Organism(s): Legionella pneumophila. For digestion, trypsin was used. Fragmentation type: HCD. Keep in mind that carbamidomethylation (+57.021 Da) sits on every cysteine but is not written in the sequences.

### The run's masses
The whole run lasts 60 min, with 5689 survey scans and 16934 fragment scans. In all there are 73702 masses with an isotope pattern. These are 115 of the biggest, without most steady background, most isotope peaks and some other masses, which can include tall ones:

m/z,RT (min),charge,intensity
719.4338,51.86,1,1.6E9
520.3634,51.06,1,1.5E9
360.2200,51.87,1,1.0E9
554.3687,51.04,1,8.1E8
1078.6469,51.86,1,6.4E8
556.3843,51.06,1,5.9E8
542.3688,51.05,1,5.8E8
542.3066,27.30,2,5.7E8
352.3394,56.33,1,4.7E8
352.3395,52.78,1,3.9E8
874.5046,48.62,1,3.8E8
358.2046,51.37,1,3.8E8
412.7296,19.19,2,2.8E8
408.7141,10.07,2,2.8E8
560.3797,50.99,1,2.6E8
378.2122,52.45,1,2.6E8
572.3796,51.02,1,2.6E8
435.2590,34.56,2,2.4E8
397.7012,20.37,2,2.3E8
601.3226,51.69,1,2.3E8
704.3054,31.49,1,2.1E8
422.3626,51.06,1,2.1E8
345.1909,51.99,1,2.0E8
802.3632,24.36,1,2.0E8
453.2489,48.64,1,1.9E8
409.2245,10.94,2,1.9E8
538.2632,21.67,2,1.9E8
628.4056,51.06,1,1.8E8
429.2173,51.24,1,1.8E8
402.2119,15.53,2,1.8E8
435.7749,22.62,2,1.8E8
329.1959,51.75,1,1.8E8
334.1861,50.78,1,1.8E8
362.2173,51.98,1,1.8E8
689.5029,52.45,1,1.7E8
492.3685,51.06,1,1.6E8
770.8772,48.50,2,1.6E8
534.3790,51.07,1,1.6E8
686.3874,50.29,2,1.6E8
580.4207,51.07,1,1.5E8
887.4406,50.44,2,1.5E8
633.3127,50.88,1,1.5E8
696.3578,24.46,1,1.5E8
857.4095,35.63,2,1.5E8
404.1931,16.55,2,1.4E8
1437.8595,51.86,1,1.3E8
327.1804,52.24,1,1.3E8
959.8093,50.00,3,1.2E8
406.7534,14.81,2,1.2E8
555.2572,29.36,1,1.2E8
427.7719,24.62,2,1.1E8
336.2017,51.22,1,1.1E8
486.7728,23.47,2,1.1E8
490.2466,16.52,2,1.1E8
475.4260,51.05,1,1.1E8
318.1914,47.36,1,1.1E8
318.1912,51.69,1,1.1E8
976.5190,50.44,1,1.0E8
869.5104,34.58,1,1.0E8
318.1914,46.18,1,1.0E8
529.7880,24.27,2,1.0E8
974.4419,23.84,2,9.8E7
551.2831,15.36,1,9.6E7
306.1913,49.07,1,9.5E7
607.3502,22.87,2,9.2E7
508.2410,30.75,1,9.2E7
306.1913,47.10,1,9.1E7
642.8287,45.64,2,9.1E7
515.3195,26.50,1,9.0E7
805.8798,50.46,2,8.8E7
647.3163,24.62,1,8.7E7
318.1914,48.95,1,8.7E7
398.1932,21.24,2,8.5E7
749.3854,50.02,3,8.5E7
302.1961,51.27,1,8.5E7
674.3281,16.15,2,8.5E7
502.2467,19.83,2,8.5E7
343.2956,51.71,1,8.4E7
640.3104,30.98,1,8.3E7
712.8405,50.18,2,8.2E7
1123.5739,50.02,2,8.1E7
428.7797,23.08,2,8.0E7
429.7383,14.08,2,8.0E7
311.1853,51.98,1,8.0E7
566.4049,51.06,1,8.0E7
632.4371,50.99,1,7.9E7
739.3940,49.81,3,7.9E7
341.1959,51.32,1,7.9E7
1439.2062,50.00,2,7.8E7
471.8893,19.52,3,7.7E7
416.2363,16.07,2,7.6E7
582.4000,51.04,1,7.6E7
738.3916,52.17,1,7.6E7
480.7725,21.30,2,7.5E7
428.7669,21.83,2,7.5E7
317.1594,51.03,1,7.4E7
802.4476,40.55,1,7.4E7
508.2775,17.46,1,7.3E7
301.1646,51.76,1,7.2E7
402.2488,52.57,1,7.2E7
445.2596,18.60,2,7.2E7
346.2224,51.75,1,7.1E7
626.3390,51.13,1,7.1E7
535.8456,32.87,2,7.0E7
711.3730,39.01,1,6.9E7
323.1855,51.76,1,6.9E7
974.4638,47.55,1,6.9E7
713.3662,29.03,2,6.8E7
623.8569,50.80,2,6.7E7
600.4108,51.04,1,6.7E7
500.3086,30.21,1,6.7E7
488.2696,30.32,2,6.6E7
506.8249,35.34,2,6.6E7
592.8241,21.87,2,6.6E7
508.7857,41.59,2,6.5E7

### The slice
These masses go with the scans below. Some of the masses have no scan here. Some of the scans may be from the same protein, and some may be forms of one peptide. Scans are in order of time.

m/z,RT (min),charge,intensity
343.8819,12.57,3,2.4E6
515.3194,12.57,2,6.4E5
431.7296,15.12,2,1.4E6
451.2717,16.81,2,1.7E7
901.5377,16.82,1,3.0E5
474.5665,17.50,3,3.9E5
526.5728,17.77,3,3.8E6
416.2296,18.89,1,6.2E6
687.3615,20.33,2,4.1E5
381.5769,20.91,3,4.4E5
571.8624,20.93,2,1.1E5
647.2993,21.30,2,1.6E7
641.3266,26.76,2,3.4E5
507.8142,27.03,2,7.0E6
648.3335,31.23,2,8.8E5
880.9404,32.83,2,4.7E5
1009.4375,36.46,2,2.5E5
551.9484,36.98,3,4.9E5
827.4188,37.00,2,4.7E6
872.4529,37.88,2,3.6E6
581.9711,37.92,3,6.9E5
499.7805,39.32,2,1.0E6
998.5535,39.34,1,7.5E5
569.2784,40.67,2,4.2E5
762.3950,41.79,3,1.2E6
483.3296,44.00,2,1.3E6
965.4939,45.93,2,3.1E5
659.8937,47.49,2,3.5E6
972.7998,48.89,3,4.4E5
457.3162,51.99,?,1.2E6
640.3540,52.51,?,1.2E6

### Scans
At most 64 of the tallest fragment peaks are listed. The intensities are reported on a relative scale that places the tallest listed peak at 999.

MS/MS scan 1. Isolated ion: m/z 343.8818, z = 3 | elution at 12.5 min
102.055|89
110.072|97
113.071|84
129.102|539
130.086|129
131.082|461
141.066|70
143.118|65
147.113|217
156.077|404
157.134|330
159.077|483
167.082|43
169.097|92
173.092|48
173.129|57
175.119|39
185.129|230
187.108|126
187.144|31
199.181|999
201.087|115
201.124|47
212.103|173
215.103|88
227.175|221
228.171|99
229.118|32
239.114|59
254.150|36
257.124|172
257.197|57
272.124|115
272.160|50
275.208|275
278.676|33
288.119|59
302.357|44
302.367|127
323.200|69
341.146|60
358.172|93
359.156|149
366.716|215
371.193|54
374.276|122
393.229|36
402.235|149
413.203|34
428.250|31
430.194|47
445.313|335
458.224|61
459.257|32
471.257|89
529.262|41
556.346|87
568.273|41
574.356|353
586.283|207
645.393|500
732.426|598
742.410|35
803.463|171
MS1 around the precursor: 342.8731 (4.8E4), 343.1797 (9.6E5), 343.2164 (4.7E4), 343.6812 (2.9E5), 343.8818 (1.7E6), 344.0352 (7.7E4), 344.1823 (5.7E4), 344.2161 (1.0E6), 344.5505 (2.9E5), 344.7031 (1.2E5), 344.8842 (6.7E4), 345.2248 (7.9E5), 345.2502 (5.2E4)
Putative peptide: LLASAEAVKK - confident
Matched peaks: {"Imm-E": 102.055, "y1-H2O": 129.102, "y1-NH3": 130.086, "internal AS-CO": 131.082, "internal AS-H2O": 141.066, "y1": 147.113, "internal LA-CO": 157.134, "internal AS": 159.077, "internal AE-CO": 173.092, "internal LA": 185.129, "a2": 199.181, "internal AE": 201.087, "b2": 227.175, "internal VK": 228.171, "internal LAS-H2O": 254.150, "y2-H2O": 257.197, "internal AEA": 272.124, "internal LAS": 272.160, "y2": 275.208, "y5-H2O 2+": 278.676, "internal SAE": 288.119, "y6 2+": 323.200, "internal ASAE": 359.156, "y7 2+": 366.716, "internal AEAV": 371.193, "y3": 374.276, "y8-H2O 2+": 393.229, "y8 2+": 402.235, "internal EAVK": 428.250, "y4": 445.313, "y5-H2O": 556.346, "y5": 574.356, "y6": 645.393, "y7": 732.426, "y8": 803.463}

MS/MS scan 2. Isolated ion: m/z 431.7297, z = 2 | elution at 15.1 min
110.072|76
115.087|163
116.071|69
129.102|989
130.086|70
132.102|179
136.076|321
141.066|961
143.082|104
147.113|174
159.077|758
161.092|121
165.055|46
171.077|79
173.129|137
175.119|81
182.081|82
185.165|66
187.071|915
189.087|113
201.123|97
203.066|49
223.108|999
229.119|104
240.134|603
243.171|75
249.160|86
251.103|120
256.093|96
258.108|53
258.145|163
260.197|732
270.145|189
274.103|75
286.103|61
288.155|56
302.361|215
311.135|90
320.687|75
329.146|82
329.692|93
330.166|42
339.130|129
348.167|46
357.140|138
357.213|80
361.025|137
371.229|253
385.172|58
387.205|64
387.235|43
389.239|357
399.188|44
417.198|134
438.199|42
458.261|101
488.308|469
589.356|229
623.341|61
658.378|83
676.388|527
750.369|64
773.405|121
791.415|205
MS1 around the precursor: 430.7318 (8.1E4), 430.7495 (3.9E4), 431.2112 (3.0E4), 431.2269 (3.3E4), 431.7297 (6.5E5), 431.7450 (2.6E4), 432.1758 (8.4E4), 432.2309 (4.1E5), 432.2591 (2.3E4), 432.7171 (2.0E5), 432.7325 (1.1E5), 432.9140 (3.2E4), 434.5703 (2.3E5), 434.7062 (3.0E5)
Putative peptide: ADSTVEKL - confident
Matched peaks: {"y1": 132.102, "a2": 159.077, "internal ST-CO": 161.092, "internal ST-H2O": 171.077, "internal TV-CO": 173.129, "b2": 187.071, "internal ST": 189.087, "internal TV": 201.123, "internal DS": 203.066, "internal VE": 229.119, "internal EK-H2O": 240.134, "y2-NH3": 243.171, "b3-H2O": 256.093, "internal EK": 258.145, "y2": 260.197, "internal STV-H2O": 270.145, "b3": 274.103, "internal STV": 288.155, "y6-H2O 2+": 329.692, "internal TVE": 330.166, "b4-H2O": 357.140, "internal VEK": 357.213, "y3-H2O": 371.229, "y7-H2O 2+": 387.205, "y3": 389.239, "internal STVE": 417.198, "internal TVEK": 458.261, "y4": 488.308, "y5": 589.356, "y6-H2O": 658.378, "y6": 676.388, "y7-H2O": 773.405, "y7": 791.415}

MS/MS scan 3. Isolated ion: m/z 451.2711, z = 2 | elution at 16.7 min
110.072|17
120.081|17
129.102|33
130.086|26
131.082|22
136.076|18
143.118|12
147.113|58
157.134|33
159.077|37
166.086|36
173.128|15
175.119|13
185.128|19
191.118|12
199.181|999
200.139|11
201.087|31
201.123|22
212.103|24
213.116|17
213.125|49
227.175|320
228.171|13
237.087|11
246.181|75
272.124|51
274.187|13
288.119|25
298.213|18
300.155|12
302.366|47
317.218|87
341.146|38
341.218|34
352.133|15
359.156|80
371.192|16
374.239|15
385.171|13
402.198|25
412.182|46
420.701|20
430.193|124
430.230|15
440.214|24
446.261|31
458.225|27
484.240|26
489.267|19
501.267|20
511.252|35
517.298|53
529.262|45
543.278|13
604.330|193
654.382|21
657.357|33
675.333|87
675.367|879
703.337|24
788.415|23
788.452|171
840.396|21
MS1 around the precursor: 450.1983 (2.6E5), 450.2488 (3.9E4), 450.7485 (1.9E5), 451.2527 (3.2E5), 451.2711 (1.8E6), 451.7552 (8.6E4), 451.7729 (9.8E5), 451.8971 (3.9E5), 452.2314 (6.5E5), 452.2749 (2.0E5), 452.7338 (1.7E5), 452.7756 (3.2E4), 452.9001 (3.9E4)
Compared with scan 1, this peptide measures about 128.10 Da lighter. The peaks in common include that scan's b2 and y1. Moved by the same mass: that scan's y3 to 246.181 (y2 here), y4 to 317.218 (y3 here), y5 to 446.261 (y4 here), y6 to 517.298 (y5 here), y7 to 604.330 (y6 here).
Putative peptide: LLASAEAVK - confident
Matched peaks: {"y1-H2O": 129.102, "y1-NH3": 130.086, "internal AS-CO": 131.082, "y1": 147.113, "internal LA-CO": 157.134, "internal AS": 159.077, "internal LA": 185.128, "a2": 199.181, "internal AE": 201.087, "b2": 227.175, "y2-H2O": 228.171, "y2": 246.181, "internal AEA": 272.124, "internal SAE": 288.119, "b3": 298.213, "internal EAV": 300.155, "y3": 317.218, "internal ASAE": 359.156, "internal AEAV": 371.192, "y4": 446.261, "y5": 517.298, "y6": 604.330, "y7-H2O": 657.357, "y7": 675.367, "y8": 788.452}

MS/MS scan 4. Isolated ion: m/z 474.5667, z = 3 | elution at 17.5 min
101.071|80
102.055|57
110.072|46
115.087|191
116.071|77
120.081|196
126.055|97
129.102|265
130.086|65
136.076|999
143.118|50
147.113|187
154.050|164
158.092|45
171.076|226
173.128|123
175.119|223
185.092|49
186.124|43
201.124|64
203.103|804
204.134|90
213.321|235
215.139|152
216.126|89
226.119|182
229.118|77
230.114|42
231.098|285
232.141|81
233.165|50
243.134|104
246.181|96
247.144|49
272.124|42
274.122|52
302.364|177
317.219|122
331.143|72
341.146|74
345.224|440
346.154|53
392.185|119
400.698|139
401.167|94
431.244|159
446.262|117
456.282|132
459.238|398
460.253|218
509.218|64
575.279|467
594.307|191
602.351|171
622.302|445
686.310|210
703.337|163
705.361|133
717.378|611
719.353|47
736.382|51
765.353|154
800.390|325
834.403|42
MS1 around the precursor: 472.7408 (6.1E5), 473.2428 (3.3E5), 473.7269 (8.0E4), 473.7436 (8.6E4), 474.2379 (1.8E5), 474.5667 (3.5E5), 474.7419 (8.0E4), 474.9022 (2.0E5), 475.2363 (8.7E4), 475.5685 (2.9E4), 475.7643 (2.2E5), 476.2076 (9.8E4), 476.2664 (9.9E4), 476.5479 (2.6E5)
Putative peptide: KGCIYPQDDGIR - confident
Matched peaks: {"Imm-Q": 101.071, "Imm-Y": 136.076, "y1-NH3": 158.092, "y1": 175.119, "b2": 186.124, "internal GCI": 331.143, "internal PQD": 341.146, "y3": 345.224, "b3": 346.154, "y7-NH3 2+": 392.185, "y7 2+": 400.698, "internal DDGI": 401.167, "a4": 431.244, "b4": 459.238, "y4": 460.253, "y5": 575.279, "a5": 594.307, "b5": 622.302, "y6-NH3": 686.310, "y6": 703.337, "b6": 719.353, "y7": 800.390}

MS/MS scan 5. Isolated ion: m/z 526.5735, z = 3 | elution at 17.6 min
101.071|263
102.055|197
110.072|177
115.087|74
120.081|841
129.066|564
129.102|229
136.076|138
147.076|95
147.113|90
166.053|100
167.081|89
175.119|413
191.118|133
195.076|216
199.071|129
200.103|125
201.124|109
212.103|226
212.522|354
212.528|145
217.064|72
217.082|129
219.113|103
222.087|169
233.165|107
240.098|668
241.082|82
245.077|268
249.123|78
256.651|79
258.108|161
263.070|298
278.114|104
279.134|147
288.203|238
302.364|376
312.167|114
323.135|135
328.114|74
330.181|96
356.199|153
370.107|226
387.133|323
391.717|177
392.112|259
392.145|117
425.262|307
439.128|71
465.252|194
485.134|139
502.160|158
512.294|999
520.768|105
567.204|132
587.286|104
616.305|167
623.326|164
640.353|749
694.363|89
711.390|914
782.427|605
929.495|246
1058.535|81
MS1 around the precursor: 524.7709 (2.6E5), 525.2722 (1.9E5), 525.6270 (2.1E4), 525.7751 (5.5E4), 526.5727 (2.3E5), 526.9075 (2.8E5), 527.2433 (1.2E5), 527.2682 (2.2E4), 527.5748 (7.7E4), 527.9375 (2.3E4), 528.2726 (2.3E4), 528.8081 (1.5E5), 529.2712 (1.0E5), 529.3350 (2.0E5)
Putative peptide: EQM[Oxidation]DEFAAQSHLR - confident
Matched peaks: {"Imm-Q": 101.071, "a1": 102.055, "Imm-H": 110.072, "Imm-F": 120.081, "y1": 175.119, "internal FA-CO": 191.118, "internal AQ": 200.103, "internal DE-CO": 217.082, "internal FA": 219.113, "b2-H2O": 240.098, "b2-NH3": 241.082, "internal DE": 245.077, "y4 2+": 256.651, "b2": 258.108, "internal M[Oxidation]D": 263.070, "y2": 288.203, "y5-NH3 2+": 312.167, "y6 2+": 356.199, "b3-H2O": 387.133, "y7 2+": 391.717, "internal M[Oxidation]DE": 392.112, "internal DEF": 392.145, "y3": 425.262, "y8 2+": 465.252, "b4-H2O": 502.160, "y4": 512.294, "y9-H2O 2+": 520.768, "y10 2+": 587.286, "y5-NH3": 623.326, "y5": 640.353, "y6-NH3": 694.363, "y6": 711.390, "y7": 782.427, "y8": 929.495, "y9": 1058.535}

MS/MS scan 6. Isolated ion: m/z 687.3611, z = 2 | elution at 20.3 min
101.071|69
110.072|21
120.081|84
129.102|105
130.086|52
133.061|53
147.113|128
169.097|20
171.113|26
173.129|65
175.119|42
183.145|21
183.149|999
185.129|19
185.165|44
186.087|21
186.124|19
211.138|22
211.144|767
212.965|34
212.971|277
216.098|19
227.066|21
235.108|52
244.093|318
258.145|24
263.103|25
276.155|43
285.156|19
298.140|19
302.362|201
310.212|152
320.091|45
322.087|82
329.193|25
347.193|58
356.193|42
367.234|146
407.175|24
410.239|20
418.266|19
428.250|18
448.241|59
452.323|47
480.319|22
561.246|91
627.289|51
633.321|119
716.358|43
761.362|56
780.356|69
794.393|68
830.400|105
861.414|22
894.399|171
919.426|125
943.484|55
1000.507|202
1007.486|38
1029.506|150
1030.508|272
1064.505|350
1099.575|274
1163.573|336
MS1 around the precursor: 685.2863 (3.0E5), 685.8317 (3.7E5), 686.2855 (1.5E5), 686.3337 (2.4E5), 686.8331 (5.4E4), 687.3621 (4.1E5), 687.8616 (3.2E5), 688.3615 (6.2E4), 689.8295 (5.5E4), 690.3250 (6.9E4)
Putative peptide: PIVGLNM[Oxidation]GQTAEK - confident
Matched peaks: {"Imm-Q": 101.071, "y1-H2O": 129.102, "y1-NH3": 130.086, "y1": 147.113, "internal GL": 171.113, "a2": 183.149, "internal GQ": 186.087, "b2": 211.144, "y2-H2O": 258.145, "y2": 276.155, "internal GLN": 285.156, "b3": 310.212, "y3": 347.193, "b4": 367.234, "y4": 448.241, "a5": 452.323, "b5": 480.319, "y6": 633.321, "y7-CH4SO": 716.358, "y7": 780.356, "y8-CH4SO": 830.400, "y8": 894.399, "y9-CH4SO": 943.484, "y10-CH4SO": 1000.507, "y9": 1007.486, "y10": 1064.505, "y11-CH4SO": 1099.575, "y11": 1163.573}

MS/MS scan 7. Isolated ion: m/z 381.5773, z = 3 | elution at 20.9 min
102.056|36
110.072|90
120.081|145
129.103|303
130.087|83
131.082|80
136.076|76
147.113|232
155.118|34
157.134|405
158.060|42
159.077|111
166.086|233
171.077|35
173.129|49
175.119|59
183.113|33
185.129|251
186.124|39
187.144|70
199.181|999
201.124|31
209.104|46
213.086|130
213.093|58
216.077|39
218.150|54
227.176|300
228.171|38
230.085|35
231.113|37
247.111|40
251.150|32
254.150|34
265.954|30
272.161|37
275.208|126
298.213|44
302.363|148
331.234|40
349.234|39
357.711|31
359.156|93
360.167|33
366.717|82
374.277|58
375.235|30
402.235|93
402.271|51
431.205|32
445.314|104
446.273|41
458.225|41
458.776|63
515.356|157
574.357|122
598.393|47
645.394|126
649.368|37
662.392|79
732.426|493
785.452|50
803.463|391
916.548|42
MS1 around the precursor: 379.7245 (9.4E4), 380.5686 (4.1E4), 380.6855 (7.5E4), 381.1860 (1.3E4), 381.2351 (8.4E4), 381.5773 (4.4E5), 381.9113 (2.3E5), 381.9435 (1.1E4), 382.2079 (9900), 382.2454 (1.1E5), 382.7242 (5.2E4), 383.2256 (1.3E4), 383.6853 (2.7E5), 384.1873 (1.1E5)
Relative to scan 1, this peptide measures about 113.09 Da heavier. The peaks in common include scan 1's y3, y4, y5, y6, y7, y7 2+, y8 and y8 2+.
Putative peptide: LLLASAEAVKK - confident
Matched peaks: {"Imm-E": 102.056, "y1-H2O": 129.103, "y1-NH3": 130.087, "internal AS-CO": 131.082, "y1": 147.113, "internal LA-CO": 157.134, "internal AS": 159.077, "internal LA": 185.129, "a2": 199.181, "b2": 227.176, "internal VK": 228.171, "internal LAS-H2O": 254.150, "internal LAS": 272.161, "y2": 275.208, "internal LLA": 298.213, "y7-H2O 2+": 357.711, "internal ASAE": 359.156, "y7 2+": 366.717, "y3": 374.277, "y8 2+": 402.235, "y4": 445.314, "y9 2+": 458.776, "y5": 574.357, "y6": 645.394, "y7": 732.426, "y8-H2O": 785.452, "y8": 803.463, "y9": 916.548}

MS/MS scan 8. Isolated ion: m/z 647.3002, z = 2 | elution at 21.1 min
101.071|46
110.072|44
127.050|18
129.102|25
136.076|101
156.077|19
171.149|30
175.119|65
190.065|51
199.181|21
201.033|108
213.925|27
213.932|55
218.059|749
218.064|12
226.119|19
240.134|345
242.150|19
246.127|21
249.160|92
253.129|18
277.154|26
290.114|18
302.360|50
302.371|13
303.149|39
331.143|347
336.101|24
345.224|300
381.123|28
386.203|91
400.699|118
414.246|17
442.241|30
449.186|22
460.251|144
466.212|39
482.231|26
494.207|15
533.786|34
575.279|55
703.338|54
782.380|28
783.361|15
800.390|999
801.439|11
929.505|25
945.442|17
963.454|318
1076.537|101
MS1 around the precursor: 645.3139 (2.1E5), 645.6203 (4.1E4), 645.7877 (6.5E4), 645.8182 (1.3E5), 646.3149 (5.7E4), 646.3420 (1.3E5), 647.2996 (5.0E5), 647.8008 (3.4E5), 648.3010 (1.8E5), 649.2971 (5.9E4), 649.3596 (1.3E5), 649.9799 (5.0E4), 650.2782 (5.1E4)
Against scan 4, the neutral mass is about 128.09 Da lighter. The peaks in common include scan 4's y1, y3, y4, y5, y6, y7 and y7 2+. Shifted by that mass: that scan's b3 to 218.059 (b2 here), b4 to 331.143 (b3 here), b5 to 494.207 (b4 here).
Putative peptide: GCIYPQDDGIR - confident
Matched peaks: {"Imm-Q": 101.071, "Imm-Y": 136.076, "y1": 175.119, "a2": 190.065, "b2": 218.059, "internal PQ": 226.119, "internal IY-CO": 249.160, "internal IY": 277.154, "a3": 303.149, "b3": 331.143, "y3": 345.224, "y7 2+": 400.699, "y4-H2O": 442.241, "y4": 460.251, "a4": 466.212, "y8 2+": 482.231, "b4": 494.207, "y5": 575.279, "y6": 703.338, "y7-H2O": 782.380, "y7-NH3": 783.361, "y7": 800.390, "y8-H2O": 945.442, "y8": 963.454, "y9": 1076.537}

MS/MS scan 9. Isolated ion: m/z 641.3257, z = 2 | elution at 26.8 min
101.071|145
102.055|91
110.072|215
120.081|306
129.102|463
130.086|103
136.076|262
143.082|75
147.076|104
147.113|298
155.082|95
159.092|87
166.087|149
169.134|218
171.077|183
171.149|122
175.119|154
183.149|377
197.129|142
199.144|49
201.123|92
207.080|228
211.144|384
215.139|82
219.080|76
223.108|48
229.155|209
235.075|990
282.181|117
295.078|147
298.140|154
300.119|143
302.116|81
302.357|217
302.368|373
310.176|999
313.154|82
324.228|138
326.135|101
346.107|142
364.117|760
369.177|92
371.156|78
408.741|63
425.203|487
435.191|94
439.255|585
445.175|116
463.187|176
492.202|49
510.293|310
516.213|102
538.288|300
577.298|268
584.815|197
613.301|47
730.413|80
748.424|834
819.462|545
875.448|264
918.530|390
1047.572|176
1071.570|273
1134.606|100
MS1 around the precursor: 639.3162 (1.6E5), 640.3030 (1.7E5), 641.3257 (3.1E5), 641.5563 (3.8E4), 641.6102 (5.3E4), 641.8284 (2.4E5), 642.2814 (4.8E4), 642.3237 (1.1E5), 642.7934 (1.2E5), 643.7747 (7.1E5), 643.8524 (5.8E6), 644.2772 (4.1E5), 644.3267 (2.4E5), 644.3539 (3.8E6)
Putative peptide: M[Oxidation]SEVAPIIDYK - confident
Matched peaks: {"Imm-E": 102.055, "y1-H2O": 129.102, "y1-NH3": 130.086, "Imm-Y": 136.076, "y1": 147.113, "b2-CH4SO": 171.077, "internal PI-CO": 183.149, "a2": 207.080, "internal PI": 211.144, "b2": 235.075, "internal API": 282.181, "b3-CH4SO": 300.119, "y2": 310.176, "internal PII": 324.228, "b3-H2O": 346.107, "b3": 364.117, "y3": 425.203, "a4": 435.191, "internal PIID": 439.255, "b4-H2O": 445.175, "b4": 463.187, "b5-H2O": 516.213, "y4": 538.288, "y6-H2O": 730.413, "y6": 748.424, "y7": 819.462, "y8": 918.530, "y9": 1047.572, "y10": 1134.606}

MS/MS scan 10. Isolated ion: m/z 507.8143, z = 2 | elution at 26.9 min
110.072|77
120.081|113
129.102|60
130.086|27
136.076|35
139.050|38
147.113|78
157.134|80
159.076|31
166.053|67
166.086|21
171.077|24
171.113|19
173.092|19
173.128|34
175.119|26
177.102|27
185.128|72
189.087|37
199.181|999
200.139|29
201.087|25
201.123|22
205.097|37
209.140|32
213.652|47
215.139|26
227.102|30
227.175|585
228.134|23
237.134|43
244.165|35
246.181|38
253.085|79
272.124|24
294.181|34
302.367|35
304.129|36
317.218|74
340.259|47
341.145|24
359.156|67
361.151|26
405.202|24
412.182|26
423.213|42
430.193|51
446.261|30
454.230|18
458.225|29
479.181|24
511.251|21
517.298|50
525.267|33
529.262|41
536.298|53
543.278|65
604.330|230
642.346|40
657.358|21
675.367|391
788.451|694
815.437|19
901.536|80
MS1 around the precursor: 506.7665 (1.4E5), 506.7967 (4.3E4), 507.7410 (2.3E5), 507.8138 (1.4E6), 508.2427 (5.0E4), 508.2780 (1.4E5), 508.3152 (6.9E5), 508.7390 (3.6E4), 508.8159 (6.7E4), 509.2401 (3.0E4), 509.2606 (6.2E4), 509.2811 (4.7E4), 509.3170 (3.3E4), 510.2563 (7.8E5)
Relative to scan 3, this peptide measures about 113.09 Da heavier. The peaks in common include that scan's y1, y2, y3, y4, y5, y6, y7 and y8.
Putative peptide: LLLASAEAVK - confident
Matched peaks: {"y1-H2O": 129.102, "y1-NH3": 130.086, "y1": 147.113, "internal LA-CO": 157.134, "internal AS": 159.076, "internal AV": 171.113, "internal AE-CO": 173.092, "internal LA": 185.128, "a2": 199.181, "internal AE": 201.087, "b2": 227.175, "y2": 246.181, "internal AEA": 272.124, "y3": 317.218, "b3": 340.259, "internal ASAE": 359.156, "y4": 446.261, "y5": 517.298, "y6": 604.330, "y7-H2O": 657.358, "y7": 675.367, "y8": 788.451, "y9": 901.536}

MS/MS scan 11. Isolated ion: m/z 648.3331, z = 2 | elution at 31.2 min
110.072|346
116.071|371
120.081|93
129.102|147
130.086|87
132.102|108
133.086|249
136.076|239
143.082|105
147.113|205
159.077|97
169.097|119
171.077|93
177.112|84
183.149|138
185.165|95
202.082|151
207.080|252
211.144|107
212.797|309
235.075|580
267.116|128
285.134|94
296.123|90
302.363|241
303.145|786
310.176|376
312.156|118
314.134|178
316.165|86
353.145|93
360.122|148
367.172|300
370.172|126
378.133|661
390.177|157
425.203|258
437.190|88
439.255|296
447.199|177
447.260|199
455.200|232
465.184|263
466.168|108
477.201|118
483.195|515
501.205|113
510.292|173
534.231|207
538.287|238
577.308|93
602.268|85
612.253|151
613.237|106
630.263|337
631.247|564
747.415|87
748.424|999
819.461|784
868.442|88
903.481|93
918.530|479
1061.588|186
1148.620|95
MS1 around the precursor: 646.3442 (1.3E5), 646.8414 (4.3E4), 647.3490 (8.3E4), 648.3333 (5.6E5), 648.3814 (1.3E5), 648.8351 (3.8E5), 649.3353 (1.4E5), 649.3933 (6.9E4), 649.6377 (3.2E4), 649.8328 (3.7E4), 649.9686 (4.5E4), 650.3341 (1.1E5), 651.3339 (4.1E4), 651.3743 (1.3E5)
Relative to scan 9, this peptide measures about 14.01 Da heavier. Shared peaks include that scan's b2, y1, y2, y3, y4, y6, y7 and y8. Moved by the same mass: that scan's b3 to 378.133, b4 to 477.201, y9 to 1061.588, y10 to 1148.620.
Putative peptide: M[Oxidation]SE[Methyl]VAPIIDYK - fairly confident
Matched peaks: {"y1-H2O": 129.102, "y1-NH3": 130.086, "Imm-Y": 136.076, "y1": 147.113, "b2-CH4SO": 171.077, "a2": 207.080, "b2": 235.075, "y2": 310.176, "b3-CH4SO": 314.134, "b3-H2O": 360.122, "b3": 378.133, "y3": 425.203, "internal PIID": 439.255, "b4": 477.201, "y4": 538.287, "y6": 748.424, "y7": 819.461, "y8": 918.530, "y9": 1061.588, "y10": 1148.620}

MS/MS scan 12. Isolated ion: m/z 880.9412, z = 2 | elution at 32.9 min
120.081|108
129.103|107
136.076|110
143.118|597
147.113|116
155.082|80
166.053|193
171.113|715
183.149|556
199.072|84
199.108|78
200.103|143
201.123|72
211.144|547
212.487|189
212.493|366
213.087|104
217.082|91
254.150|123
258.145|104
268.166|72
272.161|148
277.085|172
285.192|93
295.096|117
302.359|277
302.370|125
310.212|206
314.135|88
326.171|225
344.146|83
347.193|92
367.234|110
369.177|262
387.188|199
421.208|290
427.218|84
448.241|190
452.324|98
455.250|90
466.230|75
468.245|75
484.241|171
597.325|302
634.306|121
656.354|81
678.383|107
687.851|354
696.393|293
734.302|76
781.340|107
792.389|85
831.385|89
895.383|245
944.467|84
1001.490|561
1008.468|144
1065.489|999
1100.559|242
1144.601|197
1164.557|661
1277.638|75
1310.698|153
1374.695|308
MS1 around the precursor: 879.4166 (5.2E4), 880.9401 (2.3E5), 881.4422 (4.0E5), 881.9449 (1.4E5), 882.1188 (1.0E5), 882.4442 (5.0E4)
Compared with scan 6, the neutral mass is about 387.16 Da heavier. Shared peaks include scan 6's y1, y3 and y4.
Putative peptide: GLTDPIVGLNM[Oxidation]GQ[Deamidated]TAEK - confident
Matched peaks: {"y1-H2O": 129.103, "a2": 143.118, "y1": 147.113, "b2": 171.113, "internal PI-CO": 183.149, "internal TD-H2O": 199.072, "internal PI": 211.144, "internal DP": 213.087, "internal TD": 217.082, "b3-H2O": 254.150, "y2-H2O": 258.145, "b3": 272.161, "internal PIV": 310.212, "internal TDP": 314.135, "internal DPI": 326.171, "y3": 347.193, "internal PIVG": 367.234, "b4-H2O": 369.177, "b4": 387.188, "internal LTDP": 427.218, "y4": 448.241, "b5-H2O": 466.230, "b5": 484.241, "b6": 597.325, "y6": 634.306, "b7-H2O": 678.383, "y13 2+": 687.851, "b7": 696.393, "y7": 781.340, "y8-CH4SO": 831.385, "y8": 895.383, "y9-CH4SO": 944.467, "y10-CH4SO": 1001.490, "y9": 1008.468, "y10": 1065.489, "y11-CH4SO": 1100.559, "y11": 1164.557, "y12": 1277.638, "y13-CH4SO": 1310.698, "y13": 1374.695}

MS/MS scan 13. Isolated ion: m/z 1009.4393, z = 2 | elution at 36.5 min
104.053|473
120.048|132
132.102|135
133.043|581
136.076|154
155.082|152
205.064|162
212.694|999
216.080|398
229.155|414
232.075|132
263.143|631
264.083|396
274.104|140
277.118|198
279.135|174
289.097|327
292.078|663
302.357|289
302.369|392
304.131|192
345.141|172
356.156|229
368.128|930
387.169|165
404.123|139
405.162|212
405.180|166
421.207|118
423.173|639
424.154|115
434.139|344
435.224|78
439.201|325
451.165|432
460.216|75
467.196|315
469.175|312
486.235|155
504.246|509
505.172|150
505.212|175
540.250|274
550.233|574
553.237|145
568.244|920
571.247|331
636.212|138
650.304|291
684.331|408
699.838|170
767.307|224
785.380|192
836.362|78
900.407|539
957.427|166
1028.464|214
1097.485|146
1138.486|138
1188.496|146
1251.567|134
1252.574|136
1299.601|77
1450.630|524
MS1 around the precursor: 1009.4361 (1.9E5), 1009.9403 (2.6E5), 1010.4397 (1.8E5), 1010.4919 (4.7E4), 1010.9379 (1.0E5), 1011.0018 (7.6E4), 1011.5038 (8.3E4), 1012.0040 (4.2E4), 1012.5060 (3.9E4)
Putative peptide: YGM[Oxidation]VTPGNSSQITDGACML - confident
Matched peaks: {"Imm-M": 104.053, "y1": 132.102, "Imm-C(cam)": 133.043, "Imm-Y": 136.076, "y2": 263.143, "internal TDG": 274.104, "internal GAC": 289.097, "b3-CH4SO": 304.131, "internal TDGA": 345.141, "internal PGNS": 356.156, "b3": 368.128, "internal DGAC": 404.123, "y3-H2O": 405.162, "internal GM[Oxidation]VT": 405.180, "y3": 423.173, "a4": 439.201, "b4": 467.196, "b5-CH4SO": 504.246, "a5": 540.250, "b5-H2O": 550.233, "b5": 568.244, "internal PGNSSQ": 571.247, "y7": 767.307, "b8": 836.362, "b11": 1138.486, "b12": 1251.567, "b12 iso1": 1252.574, "y14": 1450.630}

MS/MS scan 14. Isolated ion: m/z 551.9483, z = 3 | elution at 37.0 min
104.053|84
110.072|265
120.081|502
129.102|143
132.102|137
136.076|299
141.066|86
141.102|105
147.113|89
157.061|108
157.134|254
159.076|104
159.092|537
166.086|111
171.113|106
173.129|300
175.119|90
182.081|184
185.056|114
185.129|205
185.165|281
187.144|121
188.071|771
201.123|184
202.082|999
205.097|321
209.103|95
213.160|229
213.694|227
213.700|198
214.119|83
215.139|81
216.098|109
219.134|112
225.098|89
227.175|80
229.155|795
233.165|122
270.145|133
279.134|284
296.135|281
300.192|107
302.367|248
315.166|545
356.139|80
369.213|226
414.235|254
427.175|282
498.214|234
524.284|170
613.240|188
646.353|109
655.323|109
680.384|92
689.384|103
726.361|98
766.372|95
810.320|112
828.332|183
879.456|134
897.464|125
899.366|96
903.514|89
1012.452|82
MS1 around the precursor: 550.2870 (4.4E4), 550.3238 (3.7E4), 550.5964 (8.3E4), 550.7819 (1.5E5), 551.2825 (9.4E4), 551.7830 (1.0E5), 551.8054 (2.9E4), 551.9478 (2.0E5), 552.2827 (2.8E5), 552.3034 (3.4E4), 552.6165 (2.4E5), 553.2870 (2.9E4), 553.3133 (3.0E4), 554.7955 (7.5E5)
Putative peptide: SNLVLAGGTDAMSHAPL - confident
Matched peaks: {"Imm-M": 104.053, "Imm-H": 110.072, "y1": 132.102, "b2-NH3": 185.056, "b2": 202.082, "internal GGT": 216.098, "y2": 229.155, "internal SHA": 296.135, "y3": 300.192, "b3": 315.166, "internal MSH": 356.139, "b4": 414.235, "internal AMSH": 427.175, "y5": 524.284, "y6": 655.323, "y7": 726.361}

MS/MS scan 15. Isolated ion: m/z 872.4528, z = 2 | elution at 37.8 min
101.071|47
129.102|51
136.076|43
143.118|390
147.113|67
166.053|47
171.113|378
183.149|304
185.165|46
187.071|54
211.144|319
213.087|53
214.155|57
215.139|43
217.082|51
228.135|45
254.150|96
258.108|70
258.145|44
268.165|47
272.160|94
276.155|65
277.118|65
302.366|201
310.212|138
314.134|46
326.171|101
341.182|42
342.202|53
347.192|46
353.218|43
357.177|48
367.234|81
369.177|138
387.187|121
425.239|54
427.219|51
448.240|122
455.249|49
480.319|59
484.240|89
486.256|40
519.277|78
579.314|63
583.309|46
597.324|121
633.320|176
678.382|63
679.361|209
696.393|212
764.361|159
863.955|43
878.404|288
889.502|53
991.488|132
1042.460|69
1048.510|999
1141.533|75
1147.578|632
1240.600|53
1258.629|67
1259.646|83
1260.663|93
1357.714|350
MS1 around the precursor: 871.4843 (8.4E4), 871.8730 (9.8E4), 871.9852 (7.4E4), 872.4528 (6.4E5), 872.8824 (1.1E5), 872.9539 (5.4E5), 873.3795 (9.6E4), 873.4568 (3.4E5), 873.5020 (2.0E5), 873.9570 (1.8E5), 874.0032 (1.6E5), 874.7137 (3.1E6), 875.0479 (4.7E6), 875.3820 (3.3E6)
Against scan 12, this peptide measures about 16.98 Da lighter. Shared peaks include scan 12's b3, b4, b5, b6, b7, y1, y3 and y4. Moved by the same mass: scan 12's y7 to 764.361, y8 to 878.404, y9 to 991.488, y10 to 1048.510, y11 to 1147.578.
Putative peptide: GLTDPIVGLNMGQTAEK - confident
Matched peaks: {"Imm-Q": 101.071, "y1-H2O": 129.102, "a2": 143.118, "y1": 147.113, "b2": 171.113, "internal PI-CO": 183.149, "internal PI": 211.144, "internal DP": 213.087, "internal LT": 215.139, "internal TD": 217.082, "internal LN": 228.135, "b3-H2O": 254.150, "y2-H2O": 258.145, "b3": 272.160, "y2": 276.155, "internal PIV": 310.212, "internal TDP": 314.134, "internal DPI": 326.171, "y3": 347.192, "internal PIVG": 367.234, "b4-H2O": 369.177, "b4": 387.187, "internal DPIV": 425.239, "internal LTDP": 427.219, "y4": 448.240, "internal PIVGL": 480.319, "b5": 484.240, "b6-H2O": 579.314, "b6": 597.324, "y6": 633.320, "b7-H2O": 678.382, "y13 2+": 679.361, "b7": 696.393, "y7": 764.361, "y8": 878.404, "y9": 991.488, "y10": 1048.510, "y11": 1147.578, "y12": 1260.663, "y13": 1357.714}

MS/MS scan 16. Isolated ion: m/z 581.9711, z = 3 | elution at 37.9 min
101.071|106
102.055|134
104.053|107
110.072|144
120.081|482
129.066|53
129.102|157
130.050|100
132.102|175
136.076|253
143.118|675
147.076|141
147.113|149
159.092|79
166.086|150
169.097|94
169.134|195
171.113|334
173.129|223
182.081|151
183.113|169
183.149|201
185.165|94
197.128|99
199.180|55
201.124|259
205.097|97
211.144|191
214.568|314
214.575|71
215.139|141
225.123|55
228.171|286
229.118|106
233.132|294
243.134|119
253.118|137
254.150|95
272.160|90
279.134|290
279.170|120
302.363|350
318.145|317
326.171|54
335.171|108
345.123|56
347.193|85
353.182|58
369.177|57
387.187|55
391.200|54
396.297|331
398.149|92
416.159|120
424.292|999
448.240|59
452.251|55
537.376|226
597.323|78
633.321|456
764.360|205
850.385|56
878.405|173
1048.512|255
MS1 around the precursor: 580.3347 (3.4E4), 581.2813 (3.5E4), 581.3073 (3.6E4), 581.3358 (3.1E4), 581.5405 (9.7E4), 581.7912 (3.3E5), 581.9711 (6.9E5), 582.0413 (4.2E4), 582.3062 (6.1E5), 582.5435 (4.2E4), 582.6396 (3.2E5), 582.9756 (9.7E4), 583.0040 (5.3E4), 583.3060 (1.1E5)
The same neutral mass as scan 15, at another charge and at about the same time. The peaks in common include scan 15's b6, y1, y3, y4, y6, y7, y8 and y10.
Putative peptide: GLTDPIVGLNMGQTAEK - confident
Matched peaks: {"Imm-Q": 101.071, "Imm-E": 102.055, "Imm-M": 104.053, "y1-H2O": 129.102, "a2": 143.118, "y1": 147.113, "b2": 171.113, "b3-H2O": 254.150, "b3": 272.160, "internal DPI": 326.171, "y3": 347.193, "b4-H2O": 369.177, "b4": 387.187, "y4": 448.240, "b6": 597.323, "y6": 633.321, "y7": 764.360, "y8": 878.405, "y10": 1048.512}

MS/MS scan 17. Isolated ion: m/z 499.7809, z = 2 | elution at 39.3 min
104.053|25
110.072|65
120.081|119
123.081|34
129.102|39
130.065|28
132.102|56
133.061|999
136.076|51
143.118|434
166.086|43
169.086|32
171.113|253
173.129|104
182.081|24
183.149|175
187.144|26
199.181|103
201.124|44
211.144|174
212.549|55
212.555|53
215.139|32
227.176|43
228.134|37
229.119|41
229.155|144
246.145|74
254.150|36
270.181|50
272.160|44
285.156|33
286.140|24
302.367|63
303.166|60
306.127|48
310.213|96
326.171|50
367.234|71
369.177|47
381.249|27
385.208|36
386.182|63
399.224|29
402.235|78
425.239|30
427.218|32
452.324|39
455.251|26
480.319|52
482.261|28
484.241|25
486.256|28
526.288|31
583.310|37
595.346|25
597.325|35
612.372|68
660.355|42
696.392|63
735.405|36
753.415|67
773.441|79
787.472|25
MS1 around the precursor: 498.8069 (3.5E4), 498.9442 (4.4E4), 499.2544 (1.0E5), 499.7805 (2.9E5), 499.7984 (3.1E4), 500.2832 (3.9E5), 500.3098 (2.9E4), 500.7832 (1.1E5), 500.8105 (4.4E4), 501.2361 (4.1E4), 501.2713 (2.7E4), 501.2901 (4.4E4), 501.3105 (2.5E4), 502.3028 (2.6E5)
Relative to scan 15, the neutral mass is about 745.34 Da lighter. The peaks in common include scan 15's b2, b3, b5, b6 and b7. Shifted by that mass: that scan's y8 to 133.061 (y1 here), y9 to 246.145 (y2 here), y10 to 303.166 (y3 here), y11 to 402.235 (y4 here), y13 to 612.372 (y6 here).
Putative peptide: GLTDPIVGLN - confident
Matched peaks: {"y1": 133.061, "a2": 143.118, "b2": 171.113, "internal PI-CO": 183.149, "internal LT-CO": 187.144, "internal PI": 211.144, "internal LT": 215.139, "y2-H2O": 228.134, "y2-NH3": 229.119, "y2": 246.145, "b3-H2O": 254.150, "internal IVG": 270.181, "b3": 272.160, "y3-H2O": 285.156, "y3-NH3": 286.140, "y3": 303.166, "internal PIV": 310.213, "internal DPI": 326.171, "internal PIVG": 367.234, "b4-H2O": 369.177, "y4-NH3": 385.208, "y4": 402.235, "internal DPIV": 425.239, "internal LTDP": 427.218, "internal PIVGL": 480.319, "b5": 484.241, "y6-NH3": 595.346, "b6": 597.325, "y6": 612.372, "b7": 696.392, "b8-H2O": 735.405, "b8": 753.415}

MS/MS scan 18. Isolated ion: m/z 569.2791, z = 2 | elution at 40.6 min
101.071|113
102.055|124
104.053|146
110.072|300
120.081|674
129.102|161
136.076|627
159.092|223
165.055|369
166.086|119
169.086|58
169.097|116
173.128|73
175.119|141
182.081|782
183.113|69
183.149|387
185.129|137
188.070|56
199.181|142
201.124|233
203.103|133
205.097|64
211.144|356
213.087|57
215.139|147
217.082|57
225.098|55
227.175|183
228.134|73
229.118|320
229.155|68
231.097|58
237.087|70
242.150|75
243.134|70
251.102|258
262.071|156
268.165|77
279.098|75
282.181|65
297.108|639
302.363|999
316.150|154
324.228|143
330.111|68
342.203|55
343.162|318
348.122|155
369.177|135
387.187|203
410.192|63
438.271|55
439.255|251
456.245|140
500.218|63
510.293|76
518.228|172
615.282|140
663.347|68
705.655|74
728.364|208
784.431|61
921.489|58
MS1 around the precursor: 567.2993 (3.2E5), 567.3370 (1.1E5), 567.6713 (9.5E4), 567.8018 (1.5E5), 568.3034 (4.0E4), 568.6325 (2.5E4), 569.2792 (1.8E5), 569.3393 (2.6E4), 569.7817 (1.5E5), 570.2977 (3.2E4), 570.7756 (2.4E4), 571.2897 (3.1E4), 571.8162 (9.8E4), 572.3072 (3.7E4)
Putative peptide: MSEVAPIIDY - confident
Matched peaks: {"Imm-E": 102.055, "Imm-M": 104.053, "Imm-Y": 136.076, "y1": 182.081, "internal VAP": 268.165, "y2-H2O": 279.098, "internal API": 282.181, "y2": 297.108, "internal SEV": 316.150, "internal PII": 324.228, "b3-H2O": 330.111, "internal IID": 342.203, "b3": 348.122, "internal SEVA": 387.187, "y3": 410.192, "internal PIID": 439.255, "b5-H2O": 500.218, "b5": 518.228, "b6": 615.282, "b7": 728.364}

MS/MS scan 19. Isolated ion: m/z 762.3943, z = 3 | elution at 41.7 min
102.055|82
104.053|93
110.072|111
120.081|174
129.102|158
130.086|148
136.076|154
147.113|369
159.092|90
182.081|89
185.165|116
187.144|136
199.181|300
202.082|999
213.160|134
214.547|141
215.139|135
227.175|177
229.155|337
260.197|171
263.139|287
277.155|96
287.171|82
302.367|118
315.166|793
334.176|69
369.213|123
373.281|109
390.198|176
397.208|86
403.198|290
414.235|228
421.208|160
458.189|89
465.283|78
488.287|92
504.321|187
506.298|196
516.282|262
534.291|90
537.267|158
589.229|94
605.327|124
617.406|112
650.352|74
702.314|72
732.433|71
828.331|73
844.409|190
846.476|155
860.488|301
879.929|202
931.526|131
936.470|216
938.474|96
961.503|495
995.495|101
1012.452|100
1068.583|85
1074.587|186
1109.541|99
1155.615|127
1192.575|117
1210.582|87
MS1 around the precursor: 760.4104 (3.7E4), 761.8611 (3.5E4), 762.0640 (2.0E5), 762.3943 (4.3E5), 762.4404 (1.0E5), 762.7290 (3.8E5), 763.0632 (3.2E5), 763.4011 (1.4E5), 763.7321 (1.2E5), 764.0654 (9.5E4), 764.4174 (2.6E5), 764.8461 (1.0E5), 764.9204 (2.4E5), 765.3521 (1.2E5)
Relative to scan 14, this peptide measures about 631.34 Da heavier. Shared peaks include scan 14's b2, b3 and b4. Shifted by that mass: that scan's y2 to 860.488 (y7 here), y3 to 931.526 (y8 here), y5 to 1155.615 (y10 here).
Putative peptide: SNLVLAGGTDAMSHAPLLFNEK - confident
Matched peaks: {"Imm-E": 102.055, "Imm-M": 104.053, "Imm-H": 110.072, "Imm-F": 120.081, "y1-H2O": 129.102, "y1-NH3": 130.086, "y1": 147.113, "internal LV-CO": 185.165, "internal LL-CO": 199.181, "b2": 202.082, "internal LV": 213.160, "internal LL": 227.175, "a3": 287.171, "b3": 315.166, "y3": 390.198, "b4-NH3": 397.208, "b4": 414.235, "internal LLFN": 488.287, "y4": 537.267, "y5": 650.352, "y16 2+": 844.409, "y7": 860.488, "y17 2+": 879.929, "y8": 931.526, "y18 2+": 936.470, "y9": 1068.583, "y10": 1155.615}

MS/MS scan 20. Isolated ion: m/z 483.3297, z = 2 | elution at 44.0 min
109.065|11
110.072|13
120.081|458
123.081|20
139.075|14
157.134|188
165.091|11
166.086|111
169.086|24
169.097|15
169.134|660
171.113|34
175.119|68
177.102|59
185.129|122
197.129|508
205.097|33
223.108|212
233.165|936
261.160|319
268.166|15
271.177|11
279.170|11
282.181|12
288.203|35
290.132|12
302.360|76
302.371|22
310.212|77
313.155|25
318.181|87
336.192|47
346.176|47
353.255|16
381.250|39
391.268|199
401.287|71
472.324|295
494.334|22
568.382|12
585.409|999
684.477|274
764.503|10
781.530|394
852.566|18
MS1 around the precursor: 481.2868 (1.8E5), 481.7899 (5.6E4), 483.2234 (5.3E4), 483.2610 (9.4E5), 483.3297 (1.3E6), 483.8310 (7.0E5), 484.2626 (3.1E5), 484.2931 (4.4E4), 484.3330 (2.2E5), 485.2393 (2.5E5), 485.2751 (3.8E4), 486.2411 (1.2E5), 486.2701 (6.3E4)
Putative peptide: LAPVIALLR - confident
Matched peaks: {"a2": 157.134, "internal AP": 169.097, "internal PV-CO": 169.134, "y1": 175.119, "b2": 185.129, "internal PV": 197.129, "internal APV": 268.166, "y2-NH3": 271.177, "b3": 282.181, "y2": 288.203, "internal PVI": 310.212, "a4": 353.255, "b4": 381.250, "y7 2+": 391.268, "y3": 401.287, "y4": 472.324, "b5": 494.334, "y5-NH3": 568.382, "y5": 585.409, "y6": 684.477, "y7-NH3": 764.503, "y7": 781.530, "y8": 852.566}

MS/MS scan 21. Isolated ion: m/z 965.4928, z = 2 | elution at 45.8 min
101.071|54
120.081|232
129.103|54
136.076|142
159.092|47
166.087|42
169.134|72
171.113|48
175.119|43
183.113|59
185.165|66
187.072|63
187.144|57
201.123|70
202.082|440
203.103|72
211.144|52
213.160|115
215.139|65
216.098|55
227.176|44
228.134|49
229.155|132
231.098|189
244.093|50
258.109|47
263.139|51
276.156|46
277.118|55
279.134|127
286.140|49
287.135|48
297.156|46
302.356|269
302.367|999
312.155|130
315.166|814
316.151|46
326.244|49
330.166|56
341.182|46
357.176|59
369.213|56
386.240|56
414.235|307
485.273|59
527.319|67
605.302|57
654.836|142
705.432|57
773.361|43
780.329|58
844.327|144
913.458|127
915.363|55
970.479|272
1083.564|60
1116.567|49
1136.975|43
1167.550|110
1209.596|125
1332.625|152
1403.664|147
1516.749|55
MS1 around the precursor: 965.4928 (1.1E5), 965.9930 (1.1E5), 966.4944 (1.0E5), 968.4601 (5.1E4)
Compared with scan 14, the neutral mass is about 276.15 Da heavier. The peaks in common include scan 14's b2, b3 and b4.
Putative peptide: SNLVLAGGTDAM[Oxidation]SHAPLLF - fairly confident
Matched peaks: {"Imm-F": 120.081, "y1": 166.087, "b2": 202.082, "internal GGT": 216.098, "internal AGGT": 287.135, "b3-H2O": 297.156, "b3": 315.166, "internal LVL": 326.244, "a4": 386.240, "b4": 414.235, "b5": 527.319, "y8-H2O": 913.458, "y13": 1332.625, "y14": 1403.664, "y15": 1516.749}

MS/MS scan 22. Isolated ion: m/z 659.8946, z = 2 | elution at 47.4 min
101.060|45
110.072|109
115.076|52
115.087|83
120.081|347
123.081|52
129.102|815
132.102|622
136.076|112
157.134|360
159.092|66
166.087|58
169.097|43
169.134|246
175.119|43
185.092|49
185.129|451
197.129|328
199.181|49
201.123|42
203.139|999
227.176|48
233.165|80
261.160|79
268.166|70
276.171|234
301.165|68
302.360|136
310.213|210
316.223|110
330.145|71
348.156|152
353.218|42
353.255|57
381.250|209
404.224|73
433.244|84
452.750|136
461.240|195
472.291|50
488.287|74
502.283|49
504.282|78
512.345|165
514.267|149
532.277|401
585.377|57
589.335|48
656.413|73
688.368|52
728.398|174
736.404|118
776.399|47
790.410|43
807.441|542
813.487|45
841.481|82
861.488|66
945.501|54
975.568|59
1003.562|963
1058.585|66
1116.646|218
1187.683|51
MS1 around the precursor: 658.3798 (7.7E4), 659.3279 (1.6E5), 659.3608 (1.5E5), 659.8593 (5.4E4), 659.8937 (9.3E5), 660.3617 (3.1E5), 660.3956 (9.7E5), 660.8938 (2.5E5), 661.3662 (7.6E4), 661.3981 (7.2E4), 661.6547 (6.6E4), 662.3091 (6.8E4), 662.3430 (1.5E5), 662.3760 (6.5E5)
Putative peptide: FKPSYLAPVIAL - confident
Matched peaks: {"Imm-F": 120.081, "y1": 132.102, "Imm-Y": 136.076, "internal AP": 169.097, "internal PV-CO": 169.134, "internal PS": 185.092, "y2-H2O": 185.129, "internal PV": 197.129, "y2": 203.139, "internal APV": 268.166, "b2": 276.171, "internal PVI": 310.213, "y3": 316.223, "internal PSY-H2O": 330.145, "internal PSY": 348.156, "internal LAPV": 381.250, "b7 2+": 404.224, "b8 2+": 452.750, "internal PSYL": 461.240, "b9 2+": 502.283, "y5": 512.345, "internal PSYLA": 532.277, "b6": 736.404, "b7-NH3": 790.410, "b7": 807.441, "a9": 975.568, "b9": 1003.562, "b10": 1116.646, "b11": 1187.683}

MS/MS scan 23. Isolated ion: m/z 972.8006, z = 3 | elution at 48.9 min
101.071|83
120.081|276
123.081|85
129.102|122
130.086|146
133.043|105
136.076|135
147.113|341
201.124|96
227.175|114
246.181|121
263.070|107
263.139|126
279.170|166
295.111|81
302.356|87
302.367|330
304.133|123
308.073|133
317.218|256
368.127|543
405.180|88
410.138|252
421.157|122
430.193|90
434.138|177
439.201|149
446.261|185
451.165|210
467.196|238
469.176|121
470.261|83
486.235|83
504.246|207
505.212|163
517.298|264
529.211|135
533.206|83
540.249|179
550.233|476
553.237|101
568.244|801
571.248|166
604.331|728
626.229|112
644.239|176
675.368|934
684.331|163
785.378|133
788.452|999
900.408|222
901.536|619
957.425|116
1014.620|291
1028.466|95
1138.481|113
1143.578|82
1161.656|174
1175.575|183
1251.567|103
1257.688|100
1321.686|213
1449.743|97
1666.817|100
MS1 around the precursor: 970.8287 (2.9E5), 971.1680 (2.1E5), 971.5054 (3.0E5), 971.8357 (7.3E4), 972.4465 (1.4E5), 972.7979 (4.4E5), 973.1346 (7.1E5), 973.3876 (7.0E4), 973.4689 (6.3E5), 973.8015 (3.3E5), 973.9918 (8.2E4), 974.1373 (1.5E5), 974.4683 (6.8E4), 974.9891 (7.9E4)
Relative to scan 13, the neutral mass is about 898.52 Da heavier. The peaks in common include scan 13's b3, b4, b5, b11 and b12. Shifted by that mass: that scan's y2 to 1161.656 (y11 here), y3 to 1321.686 (y12 here).
Putative peptide: YGM[Oxidation]VTPGNSSQITDGACM[Oxidation]LLLASAEAVK - confident
Matched peaks: {"Imm-Q": 101.071, "y1-H2O": 129.102, "y1-NH3": 130.086, "Imm-C(cam)": 133.043, "Imm-Y": 136.076, "y1": 147.113, "internal VT": 201.124, "internal LL": 227.175, "y2": 246.181, "internal GM[Oxidation]V": 304.133, "internal CM[Oxidation]": 308.073, "y3": 317.218, "b3": 368.127, "internal GM[Oxidation]VT": 405.180, "internal CM[Oxidation]L": 421.157, "a4": 439.201, "y4": 446.261, "b4": 467.196, "b5-CH4SO": 504.246, "y5": 517.298, "a5": 540.249, "b5-H2O": 550.233, "b5": 568.244, "internal PGNSSQ": 571.248, "y6": 604.331, "y7": 675.368, "y8": 788.452, "y9": 901.536, "y10": 1014.620, "b11": 1138.481, "y11": 1161.656, "b12": 1251.567, "y12-CH4SO": 1257.688, "y12": 1321.686, "y14": 1449.743}

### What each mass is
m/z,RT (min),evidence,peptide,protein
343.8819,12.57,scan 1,LLASAEAVKK,Thiolase (Q5ZV43)
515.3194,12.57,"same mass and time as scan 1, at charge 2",LLASAEAVKK,Thiolase (Q5ZV43)
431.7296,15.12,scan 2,ADSTVEKL,Thiolase (Q5ZV43)
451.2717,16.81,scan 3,LLASAEAVK,Thiolase (Q5ZV43)
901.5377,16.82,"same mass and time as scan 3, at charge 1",LLASAEAVK,Thiolase (Q5ZV43)
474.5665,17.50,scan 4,KGCIYPQDDGIR,Thiolase (Q5ZV43)
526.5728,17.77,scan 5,EQM[Oxidation]DEFAAQSHLR,Thiolase (Q5ZV43)
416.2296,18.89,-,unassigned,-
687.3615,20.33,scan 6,PIVGLNM[Oxidation]GQTAEK,Thiolase (Q5ZV43)
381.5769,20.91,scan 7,LLLASAEAVKK,Thiolase (Q5ZV43)
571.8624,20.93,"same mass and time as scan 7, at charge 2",LLLASAEAVKK,Thiolase (Q5ZV43)
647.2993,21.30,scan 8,GCIYPQDDGIR,Thiolase (Q5ZV43)
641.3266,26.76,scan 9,M[Oxidation]SEVAPIIDYK,Thiolase (Q5ZV43)
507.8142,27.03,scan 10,LLLASAEAVK,Thiolase (Q5ZV43)
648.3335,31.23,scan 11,M[Oxidation]SE[Methyl]VAPIIDYK,Thiolase (Q5ZV43)
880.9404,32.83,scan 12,GLTDPIVGLNM[Oxidation]GQ[Deamidated]TAEK,Thiolase (Q5ZV43)
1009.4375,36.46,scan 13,YGM[Oxidation]VTPGNSSQITDGACML,Thiolase (Q5ZV43)
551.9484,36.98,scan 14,SNLVLAGGTDAMSHAPL,Thiolase (Q5ZV43)
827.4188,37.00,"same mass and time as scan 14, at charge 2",SNLVLAGGTDAMSHAPL,Thiolase (Q5ZV43)
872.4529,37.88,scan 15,GLTDPIVGLNMGQTAEK,Thiolase (Q5ZV43)
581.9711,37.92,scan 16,GLTDPIVGLNMGQTAEK,Thiolase (Q5ZV43)
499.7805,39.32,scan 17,GLTDPIVGLN,Thiolase (Q5ZV43)
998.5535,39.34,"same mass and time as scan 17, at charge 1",GLTDPIVGLN,Thiolase (Q5ZV43)
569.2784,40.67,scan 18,MSEVAPIIDY,Thiolase (Q5ZV43)
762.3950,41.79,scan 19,SNLVLAGGTDAMSHAPLLFNEK,Thiolase (Q5ZV43)
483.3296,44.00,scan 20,LAPVIALLR,Thiolase (Q5ZV43)
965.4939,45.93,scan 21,SNLVLAGGTDAM[Oxidation]SHAPLLF,Thiolase (Q5ZV43)
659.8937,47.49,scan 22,FKPSYLAPVIAL,Thiolase (Q5ZV43)
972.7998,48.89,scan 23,YGM[Oxidation]VTPGNSSQITDGACM[Oxidation]LLLASAEAVK,Thiolase (Q5ZV43)
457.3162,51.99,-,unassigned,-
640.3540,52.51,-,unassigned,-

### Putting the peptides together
- Scans 1, 2, 3, 4, 5, 6, 7, 8, 9, 10, 11, 12, 13, 14, 15, 16, 17, 18, 19, 20, 21, 22 and 23: 20 peptides of Thiolase (lpg1597, Q5ZV43). These scans cover residues 114-135, 159-189, 199-211, 221-250 and 261-289 of its 439 residues.